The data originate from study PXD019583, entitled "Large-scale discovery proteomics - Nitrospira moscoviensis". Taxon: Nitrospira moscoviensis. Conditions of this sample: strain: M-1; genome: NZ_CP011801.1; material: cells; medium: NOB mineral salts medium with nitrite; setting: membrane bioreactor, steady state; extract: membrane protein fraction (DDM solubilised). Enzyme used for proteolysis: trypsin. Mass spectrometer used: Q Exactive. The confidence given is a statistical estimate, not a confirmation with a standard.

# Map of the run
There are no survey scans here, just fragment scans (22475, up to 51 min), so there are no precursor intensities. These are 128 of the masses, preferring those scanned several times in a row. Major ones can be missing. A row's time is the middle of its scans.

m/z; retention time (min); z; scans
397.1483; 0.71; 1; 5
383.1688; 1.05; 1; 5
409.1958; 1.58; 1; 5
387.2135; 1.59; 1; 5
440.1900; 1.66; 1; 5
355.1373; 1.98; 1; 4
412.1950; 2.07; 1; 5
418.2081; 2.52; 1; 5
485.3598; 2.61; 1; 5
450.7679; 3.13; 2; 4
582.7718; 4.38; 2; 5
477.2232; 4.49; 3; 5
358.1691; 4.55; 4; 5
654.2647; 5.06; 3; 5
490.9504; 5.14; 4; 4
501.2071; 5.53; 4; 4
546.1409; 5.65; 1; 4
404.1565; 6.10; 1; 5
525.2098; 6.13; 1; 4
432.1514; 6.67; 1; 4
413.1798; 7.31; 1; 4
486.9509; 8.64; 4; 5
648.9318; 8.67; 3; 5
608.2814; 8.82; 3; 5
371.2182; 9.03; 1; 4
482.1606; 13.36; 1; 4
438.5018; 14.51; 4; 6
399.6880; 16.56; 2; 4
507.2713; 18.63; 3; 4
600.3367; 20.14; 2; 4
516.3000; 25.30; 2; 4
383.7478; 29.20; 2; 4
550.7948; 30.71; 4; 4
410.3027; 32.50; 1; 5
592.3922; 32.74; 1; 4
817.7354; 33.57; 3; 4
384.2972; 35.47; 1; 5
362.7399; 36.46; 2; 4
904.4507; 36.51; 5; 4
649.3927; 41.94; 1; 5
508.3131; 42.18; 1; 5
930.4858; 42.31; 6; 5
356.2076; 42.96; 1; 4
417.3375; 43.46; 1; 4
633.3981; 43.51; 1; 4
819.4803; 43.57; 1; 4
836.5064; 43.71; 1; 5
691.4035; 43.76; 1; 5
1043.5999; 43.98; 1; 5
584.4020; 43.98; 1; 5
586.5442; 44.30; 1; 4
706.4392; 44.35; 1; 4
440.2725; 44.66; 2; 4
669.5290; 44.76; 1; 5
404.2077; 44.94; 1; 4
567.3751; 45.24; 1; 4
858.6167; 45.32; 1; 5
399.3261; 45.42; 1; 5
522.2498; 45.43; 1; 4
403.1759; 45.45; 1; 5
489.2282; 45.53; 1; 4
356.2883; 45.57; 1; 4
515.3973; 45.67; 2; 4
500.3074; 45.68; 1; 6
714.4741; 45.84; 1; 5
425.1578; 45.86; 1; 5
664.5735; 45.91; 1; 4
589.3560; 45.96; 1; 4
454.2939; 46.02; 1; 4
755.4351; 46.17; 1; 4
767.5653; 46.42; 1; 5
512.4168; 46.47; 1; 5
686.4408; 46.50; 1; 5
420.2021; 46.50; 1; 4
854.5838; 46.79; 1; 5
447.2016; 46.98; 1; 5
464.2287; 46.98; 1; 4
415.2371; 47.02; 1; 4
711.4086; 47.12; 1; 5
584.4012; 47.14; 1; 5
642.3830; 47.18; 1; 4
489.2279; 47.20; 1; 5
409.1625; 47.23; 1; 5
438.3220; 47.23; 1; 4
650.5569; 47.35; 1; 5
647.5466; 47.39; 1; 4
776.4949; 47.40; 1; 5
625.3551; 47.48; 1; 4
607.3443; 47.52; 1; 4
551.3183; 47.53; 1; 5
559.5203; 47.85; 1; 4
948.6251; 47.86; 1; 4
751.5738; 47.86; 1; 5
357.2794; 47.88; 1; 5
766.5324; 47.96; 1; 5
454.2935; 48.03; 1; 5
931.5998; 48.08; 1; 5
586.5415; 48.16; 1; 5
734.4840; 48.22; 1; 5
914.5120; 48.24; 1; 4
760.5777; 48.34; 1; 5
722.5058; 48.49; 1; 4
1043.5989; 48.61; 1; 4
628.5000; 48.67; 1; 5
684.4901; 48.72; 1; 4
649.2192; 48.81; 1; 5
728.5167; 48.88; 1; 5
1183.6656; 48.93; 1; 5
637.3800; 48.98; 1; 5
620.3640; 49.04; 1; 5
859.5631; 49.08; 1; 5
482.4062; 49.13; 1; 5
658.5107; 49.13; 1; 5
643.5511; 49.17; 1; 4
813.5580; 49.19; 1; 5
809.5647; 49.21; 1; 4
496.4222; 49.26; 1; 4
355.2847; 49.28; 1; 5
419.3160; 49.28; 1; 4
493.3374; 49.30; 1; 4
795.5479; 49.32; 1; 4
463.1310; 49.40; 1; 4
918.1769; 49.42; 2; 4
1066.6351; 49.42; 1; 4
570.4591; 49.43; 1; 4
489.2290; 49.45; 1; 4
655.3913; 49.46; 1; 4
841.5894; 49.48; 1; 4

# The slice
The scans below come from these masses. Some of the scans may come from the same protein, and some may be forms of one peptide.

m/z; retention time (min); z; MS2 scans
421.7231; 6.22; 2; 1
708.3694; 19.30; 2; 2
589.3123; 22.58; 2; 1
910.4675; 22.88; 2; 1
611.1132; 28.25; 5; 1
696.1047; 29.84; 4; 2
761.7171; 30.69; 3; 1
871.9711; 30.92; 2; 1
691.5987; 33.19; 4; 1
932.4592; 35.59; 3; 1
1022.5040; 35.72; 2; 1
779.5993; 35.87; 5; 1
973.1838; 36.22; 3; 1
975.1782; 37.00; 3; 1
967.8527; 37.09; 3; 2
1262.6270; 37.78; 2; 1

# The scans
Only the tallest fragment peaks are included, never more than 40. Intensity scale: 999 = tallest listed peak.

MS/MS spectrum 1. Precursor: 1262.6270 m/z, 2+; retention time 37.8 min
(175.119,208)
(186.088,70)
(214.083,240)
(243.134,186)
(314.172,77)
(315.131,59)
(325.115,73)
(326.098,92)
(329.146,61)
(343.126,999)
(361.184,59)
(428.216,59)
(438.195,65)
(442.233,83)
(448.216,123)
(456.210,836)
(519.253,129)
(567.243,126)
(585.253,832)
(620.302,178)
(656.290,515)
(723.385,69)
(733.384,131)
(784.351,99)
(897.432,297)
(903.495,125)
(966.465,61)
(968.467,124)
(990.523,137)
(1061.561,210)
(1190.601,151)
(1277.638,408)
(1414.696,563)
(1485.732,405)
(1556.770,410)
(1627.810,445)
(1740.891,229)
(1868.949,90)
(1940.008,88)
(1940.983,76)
Fragment annotation: y1 +R at 175.119; y3 +GE at 361.184; y4 +S at 448.216; y5 +A at 519.253; y6 +T at 620.302; y7 +L at 733.384; y9 +GL at 903.495; y10 +S at 990.523; y11 +A at 1061.561; y12 +E at 1190.601; y13 +S at 1277.638; y14 +H at 1414.696; y15 +A at 1485.732; y16 +A at 1556.770; y17 +A at 1627.810; y18 +L at 1740.891; y19 +Q at 1868.949; b2 +(fo)-NA at 214.083; b3 +E at 343.126; b4 +L at 456.210; b5 +E at 585.253; b6 +A at 656.290; b7 +Q at 784.351; b8 +L at 897.432; b9 +A at 968.467; b3-H2O at 325.115; b3-NH3 at 326.098; b4-H2O at 438.195; b5-H2O at 567.243; a2 at 186.088; a3 at 315.131; a4 at 428.216; int(EL) at 243.134; int(AEL) at 314.172; int(EAQ) at 329.146; int(LEAQ) at 442.233
Call: (fo)-NAELEAQLAAAHSEASGLLTASGER
Confidence: fairly confident

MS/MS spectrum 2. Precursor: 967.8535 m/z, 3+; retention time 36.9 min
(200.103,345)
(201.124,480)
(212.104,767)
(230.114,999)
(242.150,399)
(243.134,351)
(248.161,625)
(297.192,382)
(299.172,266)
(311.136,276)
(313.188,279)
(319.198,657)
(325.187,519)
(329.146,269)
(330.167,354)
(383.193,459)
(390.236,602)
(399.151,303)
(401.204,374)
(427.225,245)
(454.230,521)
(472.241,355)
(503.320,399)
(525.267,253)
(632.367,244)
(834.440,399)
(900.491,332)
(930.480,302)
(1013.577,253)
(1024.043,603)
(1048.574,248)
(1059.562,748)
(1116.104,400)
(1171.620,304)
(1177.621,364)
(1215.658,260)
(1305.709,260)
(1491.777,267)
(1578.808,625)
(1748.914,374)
Fragment annotation: y2 +TK at 248.161; y3 +A at 319.198; y4 +A at 390.236; y5 +L at 503.320; y6 +E at 632.367; y8 +AM at 834.440; y10 +TL at 1048.574; y11 +E at 1177.621; y12 +K at 1305.709; y14 +GE at 1491.777; y15 +S at 1578.808; y17 +GI at 1748.914; y20++ +GLQ at 1024.043; y21++ +A at 1059.562; y22++ +L at 1116.104; y24++ +AQ at 1215.658; b3 +AAS at 230.114; b5 +LE at 472.241; y23-NH3++ at 1171.620; b3-H2O at 212.104; b4-H2O at 325.187; b5-H2O at 454.230; b6-H2O at 525.267; int(AQ) at 200.103; int(SL) at 201.124; int(QL) at 242.150; int(LE) at 243.134; int(GLQ) at 299.172; int(EAQ-H2O) at 311.136; int(AQL) at 313.188; int(EAQ) at 329.146; int(SLE) at 330.167; int(ASLE) at 401.204
Call: AASLEAQLAGLQGISGEKETLAMELAATK
Confidence: confident

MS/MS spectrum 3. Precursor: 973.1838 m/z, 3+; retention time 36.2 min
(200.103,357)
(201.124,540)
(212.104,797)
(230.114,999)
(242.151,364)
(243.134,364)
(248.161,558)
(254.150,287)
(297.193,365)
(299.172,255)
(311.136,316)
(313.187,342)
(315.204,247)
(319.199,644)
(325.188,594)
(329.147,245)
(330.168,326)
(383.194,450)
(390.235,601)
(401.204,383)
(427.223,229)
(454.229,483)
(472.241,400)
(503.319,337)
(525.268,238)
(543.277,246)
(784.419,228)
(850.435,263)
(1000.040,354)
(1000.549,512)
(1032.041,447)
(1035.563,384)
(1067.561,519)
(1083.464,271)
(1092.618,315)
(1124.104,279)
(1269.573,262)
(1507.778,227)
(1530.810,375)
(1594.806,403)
Against scan 2, the neutral mass is about 15.99 Da heavier. Shared peaks include scan 2's b3, b5, y2, y3, y4 and y5. Moved by the same mass, divided by the ion's charge: that scan's y8 to 850.435, y14 to 1507.778, y15 to 1594.806, y20++ to 1032.041, y21++ to 1067.561.
Fragment annotation: y2 +TK at 248.161; y3 +A at 319.199; y4 +A at 390.235; y5 +L at 503.319; y8 +AM(ox)E at 850.435; y14 at 1507.778; y15 +S at 1594.806; y20++ at 1032.041; y21++ +A at 1067.561; y22++ +L at 1124.104; b3 +AAS at 230.114; b5 +LE at 472.241; b6 +A at 543.277; b8 +QL at 784.419; y15-CH4SO at 1530.810; y20-CH4SO++ at 1000.040; y21-CH4SO++ at 1035.563; b3-H2O at 212.104; b4-H2O at 325.188; b5-H2O at 454.229; b6-H2O at 525.268; int(AQ) at 200.103; int(SL) at 201.124; int(QL) at 242.151; int(LE) at 243.134; int(GLQ) at 299.172; int(EAQ-H2O) at 311.136; int(AQL) at 313.187; int(EAQ) at 329.147; int(SLE) at 330.168; int(ASLE) at 401.204; y20-CH4SO++ M+1 at 1000.549
Call: AASLEAQLAGLQGISGEKETLAM(ox)ELAATK
Confidence: fairly confident

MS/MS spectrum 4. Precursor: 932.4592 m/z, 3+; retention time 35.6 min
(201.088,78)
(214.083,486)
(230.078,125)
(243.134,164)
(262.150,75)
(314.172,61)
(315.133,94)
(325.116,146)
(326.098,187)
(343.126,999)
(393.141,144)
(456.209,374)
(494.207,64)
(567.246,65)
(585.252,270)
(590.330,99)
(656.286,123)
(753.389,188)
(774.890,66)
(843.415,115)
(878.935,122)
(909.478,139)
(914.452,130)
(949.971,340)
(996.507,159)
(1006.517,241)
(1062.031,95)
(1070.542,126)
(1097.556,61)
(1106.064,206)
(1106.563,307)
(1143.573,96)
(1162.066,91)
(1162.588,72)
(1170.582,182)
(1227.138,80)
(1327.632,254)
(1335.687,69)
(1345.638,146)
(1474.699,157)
Fragment annotation: y15++ at 774.890; y16++ +H at 843.415; y17++ +A at 878.935; y18++ +A at 914.452; y19++ +A at 949.971; y20++ +L at 1006.517; y21++ +Q at 1070.542; y22++ +A at 1106.064; y23++ +E at 1170.582; b2 +(fo)-NA at 214.083; b3 +E at 343.126; b4 +L at 456.209; b5 +E at 585.252; b6 +A at 656.286; y21-NH3++ at 1062.031; y22-NH3++ at 1097.556; y23-NH3++ at 1162.066; b3-H2O at 325.116; b3-NH3 at 326.098; b5-H2O at 567.246; a3 at 315.133; int(AE) at 201.088; int(EL) at 243.134; int(AEL) at 314.172; y22++ M+1 at 1106.563
Call: (fo)-NAELEAQLAAAHSEASGLLTASGERDR
Confidence: tentative

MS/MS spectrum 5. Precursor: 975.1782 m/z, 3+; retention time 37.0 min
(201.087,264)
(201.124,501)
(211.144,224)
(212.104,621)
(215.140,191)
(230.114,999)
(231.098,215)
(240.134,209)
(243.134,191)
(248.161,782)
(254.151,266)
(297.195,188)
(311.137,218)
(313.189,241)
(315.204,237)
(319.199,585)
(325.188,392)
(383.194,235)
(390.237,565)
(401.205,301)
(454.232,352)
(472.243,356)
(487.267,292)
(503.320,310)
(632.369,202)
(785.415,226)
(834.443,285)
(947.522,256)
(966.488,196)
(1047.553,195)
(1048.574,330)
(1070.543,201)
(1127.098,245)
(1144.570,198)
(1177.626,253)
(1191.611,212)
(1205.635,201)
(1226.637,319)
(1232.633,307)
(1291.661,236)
Fragment annotation: none
Call: unidentified

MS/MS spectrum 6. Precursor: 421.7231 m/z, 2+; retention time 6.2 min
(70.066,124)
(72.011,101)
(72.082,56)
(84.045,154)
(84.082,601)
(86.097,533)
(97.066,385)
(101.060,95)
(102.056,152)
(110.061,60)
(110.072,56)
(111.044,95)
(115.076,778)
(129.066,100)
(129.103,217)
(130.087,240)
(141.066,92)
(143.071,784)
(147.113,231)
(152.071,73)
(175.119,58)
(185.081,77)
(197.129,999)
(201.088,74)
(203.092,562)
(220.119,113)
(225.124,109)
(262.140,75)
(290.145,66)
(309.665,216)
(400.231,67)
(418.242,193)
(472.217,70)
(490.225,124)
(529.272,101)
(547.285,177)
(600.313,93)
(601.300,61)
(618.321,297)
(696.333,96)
Fragment annotation: y1 +K at 147.113; y2 +D at 262.140; y3 +R at 418.242; y4 +E at 547.285; y5 +A at 618.321; y5++ at 309.665; b2 +(pyro)-QL at 225.124; b6 at 696.333; y1-H2O at 129.103; y1-NH3 at 130.087; y3-H2O at 400.231; y4-H2O at 529.272; y5-H2O at 600.313; y5-NH3 at 601.300; a1 at 84.045; a2 at 197.129; int(AE) at 201.088; int(AERD) at 472.217; imm. K-NH3 at 84.082; imm. L/I at 86.097; imm. E at 102.056
Call: (pyro)-QLAERDK
Confidence: confident

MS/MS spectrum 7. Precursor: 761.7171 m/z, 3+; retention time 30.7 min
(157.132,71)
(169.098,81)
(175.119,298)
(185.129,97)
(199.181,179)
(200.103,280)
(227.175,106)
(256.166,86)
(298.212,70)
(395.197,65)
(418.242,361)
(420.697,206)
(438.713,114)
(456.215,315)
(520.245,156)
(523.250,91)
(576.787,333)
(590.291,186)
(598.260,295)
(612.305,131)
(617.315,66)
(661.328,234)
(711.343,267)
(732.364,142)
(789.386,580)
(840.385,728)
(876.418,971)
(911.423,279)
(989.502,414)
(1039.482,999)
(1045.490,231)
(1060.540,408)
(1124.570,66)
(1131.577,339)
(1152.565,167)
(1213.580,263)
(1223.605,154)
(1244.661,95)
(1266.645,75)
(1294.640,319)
Fragment annotation: y1 +R at 175.119; y3 +KD at 418.242; y5 +GD at 590.291; y6 +A at 661.328; y7 +A at 732.364; y8 +G at 789.386; y8++ at 395.197; y9 +S at 876.418; y9++ at 438.713; y10 +L at 989.502; y11 +A at 1060.540; y12 +A at 1131.577; y13 +L at 1244.661; b5 at 598.260; b6 +L at 711.343; b7 +E at 840.385; b7++ at 420.697; b8 +A at 911.423; b8++ at 456.215; b9 +Q at 1039.482; b9++ at 520.245; b10 +L at 1152.565; b10++ at 576.787; b11 +A at 1223.605; b11++ at 612.305; b12 +A at 1294.640; a10 at 1124.570; a12 at 1266.645; int(LA) at 185.129; int(AQ) at 200.103; int(LAA) at 256.166
Call: (pyro)-QRNTDLEAQLAALSGAAGDKDR
Confidence: confident

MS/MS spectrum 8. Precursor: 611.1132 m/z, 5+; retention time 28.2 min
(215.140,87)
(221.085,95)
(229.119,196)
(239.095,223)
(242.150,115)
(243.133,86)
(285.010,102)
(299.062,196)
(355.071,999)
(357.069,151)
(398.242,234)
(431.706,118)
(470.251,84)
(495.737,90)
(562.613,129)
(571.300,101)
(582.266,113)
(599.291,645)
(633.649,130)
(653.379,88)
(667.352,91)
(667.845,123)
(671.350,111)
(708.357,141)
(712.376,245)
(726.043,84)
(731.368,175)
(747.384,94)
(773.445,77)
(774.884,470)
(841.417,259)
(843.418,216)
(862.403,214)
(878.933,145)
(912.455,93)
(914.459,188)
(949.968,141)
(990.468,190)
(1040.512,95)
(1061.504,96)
Fragment annotation: y14++ at 731.368; y15++ +S at 774.884; y16++ +H at 843.418; y16+++ at 562.613; y17++ +A at 878.933; y18++ +A at 914.459; y19++ +A at 949.968; y19+++ at 633.649; y20+++ +L at 671.350; b4 at 470.251; b5 +E at 599.291; b6 +L at 712.376; b7 +E at 841.417; b8 +A at 912.455; b9 +Q at 1040.512; b5-NH3 at 582.266; a5 at 571.300; int(LT) at 215.140; int(QL) at 242.150; int(EL) at 243.133
Call: QRNAELEAQLAAAHSEASGLLTASGERDR
Confidence: fairly confident

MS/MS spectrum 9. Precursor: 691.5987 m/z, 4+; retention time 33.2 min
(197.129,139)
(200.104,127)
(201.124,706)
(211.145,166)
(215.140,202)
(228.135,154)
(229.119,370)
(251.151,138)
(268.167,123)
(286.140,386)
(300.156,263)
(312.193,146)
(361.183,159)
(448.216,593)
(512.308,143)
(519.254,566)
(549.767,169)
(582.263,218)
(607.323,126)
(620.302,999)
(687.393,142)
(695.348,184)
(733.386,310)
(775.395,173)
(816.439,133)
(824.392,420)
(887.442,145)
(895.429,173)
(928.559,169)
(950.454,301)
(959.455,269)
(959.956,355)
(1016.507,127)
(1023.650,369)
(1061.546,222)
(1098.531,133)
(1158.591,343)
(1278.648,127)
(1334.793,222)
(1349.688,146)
Against scan 1, this peptide measures about 239.13 Da heavier. Recurring here: that scan's y3, y4, y5, y6 and y7. Shifted by that mass: that scan's b3 to 582.263 (b5 here), b4 to 695.348 (b6 here), b5 to 824.392 (b7 here), b6 to 895.429 (b8 here).
Fragment annotation: y3 +GER at 361.183; y4 +S at 448.216; y5 +A at 519.254; y6 +T at 620.302; y7 +L at 733.386; b5 at 582.263; b6 +L at 695.348; b7 +E at 824.392; b8 +A at 895.429; b12 at 1278.648; b13 +A at 1349.688; b19++ at 959.455; b23++ at 1158.591; b19-H2O++ at 950.454; int(LT-H2O) at 197.129; int(AQ) at 200.104; int(LT) at 215.140; b19++ M+1 at 959.956
Call: (pyro)-QRNAELEAQLAAAHSEASGLLTASGER
Confidence: confident

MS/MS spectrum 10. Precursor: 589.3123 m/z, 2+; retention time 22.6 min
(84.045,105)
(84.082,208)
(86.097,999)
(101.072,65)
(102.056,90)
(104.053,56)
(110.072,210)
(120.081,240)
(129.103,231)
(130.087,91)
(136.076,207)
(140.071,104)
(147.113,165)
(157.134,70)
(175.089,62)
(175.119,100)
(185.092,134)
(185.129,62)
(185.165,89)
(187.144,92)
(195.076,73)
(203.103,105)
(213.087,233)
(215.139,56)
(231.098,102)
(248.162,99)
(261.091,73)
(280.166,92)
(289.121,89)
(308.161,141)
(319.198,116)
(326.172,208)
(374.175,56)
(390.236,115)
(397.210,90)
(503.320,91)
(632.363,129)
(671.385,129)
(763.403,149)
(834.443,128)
Compared with scan 2, the neutral mass is about 1723.93 Da lighter. Recurring here: scan 2's y2, y3, y4, y5, y6 and y8.
Fragment annotation: y1 +K at 147.113; y2 +T at 248.162; y3 +A at 319.198; y4 +A at 390.236; y5 +L at 503.320; y6 +E at 632.363; y7 +M at 763.403; y8 +A at 834.443; b2 +ET at 231.098; y1-H2O at 129.103; y1-NH3 at 130.087; b2-H2O at 213.087; b3-H2O at 326.172; b4-H2O at 397.210; a1 at 102.056; a2 at 203.103; int(LA-CO) at 157.134; int(LA) at 185.129; int(TL-CO) at 187.144; int(TL) at 215.139; int(ME) at 261.091; int(MEL) at 374.175; imm. E-H2O at 84.045; imm. K-NH3 at 84.082; imm. L/I at 86.097; imm. M at 104.053
Call: ETLAMELAATK
Confidence: confident

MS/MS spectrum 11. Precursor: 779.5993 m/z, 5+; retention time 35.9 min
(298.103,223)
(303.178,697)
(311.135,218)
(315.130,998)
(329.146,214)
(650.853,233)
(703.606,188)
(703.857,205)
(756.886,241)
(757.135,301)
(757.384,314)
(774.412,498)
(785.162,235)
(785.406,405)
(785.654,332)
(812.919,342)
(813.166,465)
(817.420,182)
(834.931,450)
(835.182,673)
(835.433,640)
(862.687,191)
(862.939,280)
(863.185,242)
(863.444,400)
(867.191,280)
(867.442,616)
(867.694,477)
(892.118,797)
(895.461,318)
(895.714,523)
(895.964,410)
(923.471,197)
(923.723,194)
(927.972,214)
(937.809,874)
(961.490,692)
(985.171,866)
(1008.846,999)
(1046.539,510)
Fragment annotation: y2 +QR at 303.178; y7 at 774.412; y12++ at 650.853; y26+++ at 892.118; y27+++ +H at 937.809; y28+++ +A at 961.490; y29+++ +A at 985.171; y30+++ +A at 1008.846; y31+++ +L at 1046.539; b3 +NAE at 315.130; y7-NH3 at 757.384; b3-NH3 at 298.103; int(EAQ-H2O) at 311.135; int(EAQ) at 329.146
Call: NAELEAQLAAAHSEASGLLTASGERDRLAADLSAAEQR as its M+1 isotope
Confidence: fairly confident

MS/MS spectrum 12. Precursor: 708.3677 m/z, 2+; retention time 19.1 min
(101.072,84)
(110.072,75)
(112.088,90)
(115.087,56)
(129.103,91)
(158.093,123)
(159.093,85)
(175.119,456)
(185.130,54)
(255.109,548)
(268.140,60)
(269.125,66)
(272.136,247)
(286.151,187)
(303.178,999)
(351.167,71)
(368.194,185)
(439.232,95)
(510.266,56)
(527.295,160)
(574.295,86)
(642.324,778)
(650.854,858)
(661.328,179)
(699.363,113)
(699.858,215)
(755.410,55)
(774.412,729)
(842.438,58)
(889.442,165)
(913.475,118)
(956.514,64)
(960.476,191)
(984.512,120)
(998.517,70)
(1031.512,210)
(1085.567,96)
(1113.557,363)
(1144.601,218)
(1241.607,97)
Fragment annotation: y1 +R at 175.119; y2 +Q at 303.178; y5 +AAE at 574.295; y6 +S at 661.328; y7 +L at 774.412; y8 +D at 889.442; y9 +A at 960.476; y10 +A at 1031.512; y11 +L at 1144.601; y12++ +R at 650.854; b2 +DR at 272.136; b5 +LAA at 527.295; b6 +D at 642.324; b7 +L at 755.410; b8 +S at 842.438; b9 +A at 913.475; b10 +A at 984.512; b11 +E at 1113.557; b12 +Q at 1241.607; y1-NH3 at 158.093; y2-NH3 at 286.151; b2-NH3 at 255.109; b3-NH3 at 368.194; b4-NH3 at 439.232; b5-NH3 at 510.266; a10 at 956.514; a11 at 1085.567; p-H2O++ at 699.363; p-NH3++ at 699.858; int(LA) at 185.130; imm. Q at 101.072; imm. R-NH3 at 112.088
Call: DRLAADLSAAEQR
Confidence: confident

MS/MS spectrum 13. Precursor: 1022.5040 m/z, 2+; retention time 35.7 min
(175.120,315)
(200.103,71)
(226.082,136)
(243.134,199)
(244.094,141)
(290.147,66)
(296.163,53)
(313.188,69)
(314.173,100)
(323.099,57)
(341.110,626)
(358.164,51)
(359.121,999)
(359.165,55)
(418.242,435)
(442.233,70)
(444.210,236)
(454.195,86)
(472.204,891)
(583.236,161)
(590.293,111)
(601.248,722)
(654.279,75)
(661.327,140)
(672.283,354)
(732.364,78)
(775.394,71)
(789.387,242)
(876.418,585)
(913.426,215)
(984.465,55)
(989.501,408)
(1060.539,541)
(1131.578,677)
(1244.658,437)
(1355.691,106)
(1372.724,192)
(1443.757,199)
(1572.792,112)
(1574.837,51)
Compared with scan 7, this peptide measures about 239.14 Da lighter. The peaks in common include scan 7's y6, y7, y8, y9, y10, y11, y12 and y13. Moved by the same mass: that scan's b5 to 359.121 (b3 here), b6 to 472.204 (b4 here), b7 to 601.248 (b5 here), b8 to 672.283 (b6 here), b10 to 913.426 (b8 here).
Fragment annotation: y1 +R at 175.120; y2 +D at 290.147; y3 +K at 418.242; y5 +GD at 590.293; y6 +A at 661.327; y7 +A at 732.364; y8 +G at 789.387; y9 +S at 876.418; y10 +L at 989.501; y11 +A at 1060.539; y12 +A at 1131.578; y13 +L at 1244.658; y14 +Q at 1372.724; y15 +A at 1443.757; y16 +E at 1572.792; b2 +(fo)-NT at 244.094; b3 +D at 359.121; b4 +L at 472.204; b5 +E at 601.248; b6 +A at 672.283; b8 +QL at 913.426; b9 +A at 984.465; y14-NH3 at 1355.691; b2-H2O at 226.082; b3-H2O at 341.110; b4-H2O at 454.195; b5-H2O at 583.236; b6-H2O at 654.279; a4 at 444.210; int(AQ) at 200.103; int(LE) at 243.134; int(LEA-H2O) at 296.163; int(AQL) at 313.188; int(LEA) at 314.173; int(DLE) at 358.164; int(LEAQ) at 442.233
Call: (fo)-NTDLEAQLAALSGAAGDKDR
Confidence: fairly confident

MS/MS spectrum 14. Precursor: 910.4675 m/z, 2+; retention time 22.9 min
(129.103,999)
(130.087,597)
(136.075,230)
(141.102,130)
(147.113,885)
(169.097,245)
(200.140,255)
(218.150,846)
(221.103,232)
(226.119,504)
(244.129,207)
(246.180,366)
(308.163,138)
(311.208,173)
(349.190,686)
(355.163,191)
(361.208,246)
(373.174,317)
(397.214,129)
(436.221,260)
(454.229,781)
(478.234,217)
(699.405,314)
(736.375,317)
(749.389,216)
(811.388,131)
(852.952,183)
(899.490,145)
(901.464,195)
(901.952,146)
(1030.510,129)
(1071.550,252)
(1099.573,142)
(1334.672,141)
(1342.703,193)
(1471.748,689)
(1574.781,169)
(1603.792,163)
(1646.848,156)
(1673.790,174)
Fragment annotation: y1 +K at 147.113; y2 +A at 218.150; y3 +M at 349.190; y4 +E at 478.234; y7 +LSA at 749.389; y13 at 1334.672; y16++ +KEL at 852.952; b2 +DK at 244.129; b3 +E at 373.174; b8 at 899.490; b10 +GD at 1071.550; b13 +LSA at 1342.703; b14 +E at 1471.748; b14++ at 736.375; y1-H2O at 129.103; y1-NH3 at 130.087; y2-H2O at 200.140; b2-H2O at 226.119; b3-H2O at 355.163; p-H2O++ at 901.464; p-NH3++ at 901.952
Call: DKELSGLRGDLSAEMAK
Confidence: confident

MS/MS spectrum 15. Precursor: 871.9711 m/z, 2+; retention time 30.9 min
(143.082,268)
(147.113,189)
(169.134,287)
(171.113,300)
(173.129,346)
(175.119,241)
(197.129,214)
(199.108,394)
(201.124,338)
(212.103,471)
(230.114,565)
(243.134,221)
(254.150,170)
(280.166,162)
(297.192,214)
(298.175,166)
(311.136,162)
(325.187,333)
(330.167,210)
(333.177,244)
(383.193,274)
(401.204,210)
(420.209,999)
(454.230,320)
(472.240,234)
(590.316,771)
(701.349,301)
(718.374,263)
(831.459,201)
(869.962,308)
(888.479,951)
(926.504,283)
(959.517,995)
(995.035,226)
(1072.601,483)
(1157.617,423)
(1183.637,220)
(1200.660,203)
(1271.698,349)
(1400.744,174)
Relative to scan 2, the neutral mass is about 1158.61 Da lighter. Shared peaks include scan 2's b3 and b5. Shifted by that mass: that scan's y17 to 590.316 (y6 here).
Fragment annotation: y1 +K at 147.113; y3 +GE at 333.177; y4 +S at 420.209; y6 +GI at 590.316; y7 +Q at 718.374; y8 +L at 831.459; y9 +G at 888.479; y10 +A at 959.517; y11 +L at 1072.601; y12 +Q at 1200.660; y13 +A at 1271.698; y14 +E at 1400.744; b2 +AA at 143.082; b3 +S at 230.114; b5 +LE at 472.240; y7-NH3 at 701.349; y12-NH3 at 1183.637; b3-H2O at 212.103; b4-H2O at 325.187; b5-H2O at 454.230; int(GL) at 171.113; int(SL-CO) at 173.129; int(SL) at 201.124; int(LE) at 243.134; int(SLE) at 330.167; int(ASLE) at 401.204
Call: AASLEAQLAGLQGISGEK
Confidence: confident

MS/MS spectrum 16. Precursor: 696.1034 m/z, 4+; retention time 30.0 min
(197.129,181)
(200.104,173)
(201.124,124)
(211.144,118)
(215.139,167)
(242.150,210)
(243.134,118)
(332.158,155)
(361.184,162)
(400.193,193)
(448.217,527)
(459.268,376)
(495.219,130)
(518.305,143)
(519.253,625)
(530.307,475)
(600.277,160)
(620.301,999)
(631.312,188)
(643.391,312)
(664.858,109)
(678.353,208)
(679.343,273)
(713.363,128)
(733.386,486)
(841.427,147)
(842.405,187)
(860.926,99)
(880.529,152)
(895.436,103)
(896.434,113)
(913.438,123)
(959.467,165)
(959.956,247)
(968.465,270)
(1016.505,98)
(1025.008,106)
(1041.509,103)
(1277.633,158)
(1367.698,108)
Compared with scan 9, the neutral mass is about 18.02 Da heavier. Recurring here: scan 9's y3, y4, y5, y6 and y7. Moved by the same mass: that scan's b5 to 600.277, b6 to 713.363, b7 to 842.405, b8 to 913.438, b13 to 1367.698.
Fragment annotation: y3 +GER at 361.184; y4 +S at 448.217; y5 +A at 519.253; y6 +T at 620.301; y7 +L at 733.386; y13 at 1277.633; b3 +QRN(deam) at 400.193; b5 +AE at 600.277; b6 +L at 713.363; b7 +E at 842.405; b8 +A at 913.438; b9 +Q at 1041.509; b13 at 1367.698; b16++ +HSE at 860.926; b17++ +A at 896.434; b19++ +SG at 968.465; b20++ +L at 1025.008; b8-H2O at 895.436; b19-H2O++ at 959.467; b19-NH3++ at 959.956; b20-NH3++ at 1016.505; int(LT-H2O) at 197.129; int(AQ) at 200.104; int(LT) at 215.139; int(QL) at 242.150; int(EL) at 243.134
Call: QRN(deam)AELEAQLAAAHSEASGLLTASGER
Confidence: tentative
Not ruled out: Q(deam)RNAELEAQLAAAHSEASGLLTASGER - tentative
The site of the modification is ambiguous.

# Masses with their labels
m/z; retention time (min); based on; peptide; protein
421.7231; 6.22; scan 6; (pyro)-QLAERDK; Putative Outer membrane protein, OmpA/MotB family (A0A0K2G6R5)
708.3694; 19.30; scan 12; DRLAADLSAAEQR; Putative Outer membrane protein, OmpA/MotB family (A0A0K2G6R5)
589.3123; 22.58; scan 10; ETLAMELAATK; Putative Outer membrane protein, OmpA/MotB family (A0A0K2G6R5)
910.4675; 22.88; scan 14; DKELSGLRGDLSAEMAK; Putative Outer membrane protein, OmpA/MotB family (A0A0K2G6R5)
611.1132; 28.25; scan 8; QRNAELEAQLAAAHSEASGLLTASGERDR; Putative Outer membrane protein, OmpA/MotB family (A0A0K2G6R5)
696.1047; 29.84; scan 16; QRN(deam)AELEAQLAAAHSEASGLLTASGER (site uncertain); Putative Outer membrane protein, OmpA/MotB family (A0A0K2G6R5)
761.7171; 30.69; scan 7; (pyro)-QRNTDLEAQLAALSGAAGDKDR; Putative Outer membrane protein, OmpA/MotB family (A0A0K2G6R5)
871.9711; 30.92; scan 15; AASLEAQLAGLQGISGEK; Putative Outer membrane protein, OmpA/MotB family (A0A0K2G6R5)
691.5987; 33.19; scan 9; (pyro)-QRNAELEAQLAAAHSEASGLLTASGER; Putative Outer membrane protein, OmpA/MotB family (A0A0K2G6R5)
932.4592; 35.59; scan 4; (fo)-NAELEAQLAAAHSEASGLLTASGERDR (only a guess); Putative Outer membrane protein, OmpA/MotB family (A0A0K2G6R5), if the peptide is right
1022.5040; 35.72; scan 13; (fo)-NTDLEAQLAALSGAAGDKDR; Putative Outer membrane protein, OmpA/MotB family (A0A0K2G6R5)
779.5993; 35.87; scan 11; NAELEAQLAAAHSEASGLLTASGERDRLAADLSAAEQR as its M+1 isotope; Putative Outer membrane protein, OmpA/MotB family (A0A0K2G6R5)
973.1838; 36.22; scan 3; AASLEAQLAGLQGISGEKETLAM(ox)ELAATK; Putative Outer membrane protein, OmpA/MotB family (A0A0K2G6R5)
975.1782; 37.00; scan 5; unknown; -
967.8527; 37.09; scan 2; AASLEAQLAGLQGISGEKETLAMELAATK; Putative Outer membrane protein, OmpA/MotB family (A0A0K2G6R5)
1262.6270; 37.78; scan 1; (fo)-NAELEAQLAAAHSEASGLLTASGER; Putative Outer membrane protein, OmpA/MotB family (A0A0K2G6R5)

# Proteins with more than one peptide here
- Scans 1, 2, 3, 6, 7, 8, 9, 10, 11, 12, 13, 14, 15 and 16: 12 peptides of Putative Outer membrane protein, OmpA/MotB family (NITMOv2_0198, A0A0K2G6R5). These scans cover residues 139-160, 170-238 and 247-268 of its 415 residues. Scan 4 may belong here too.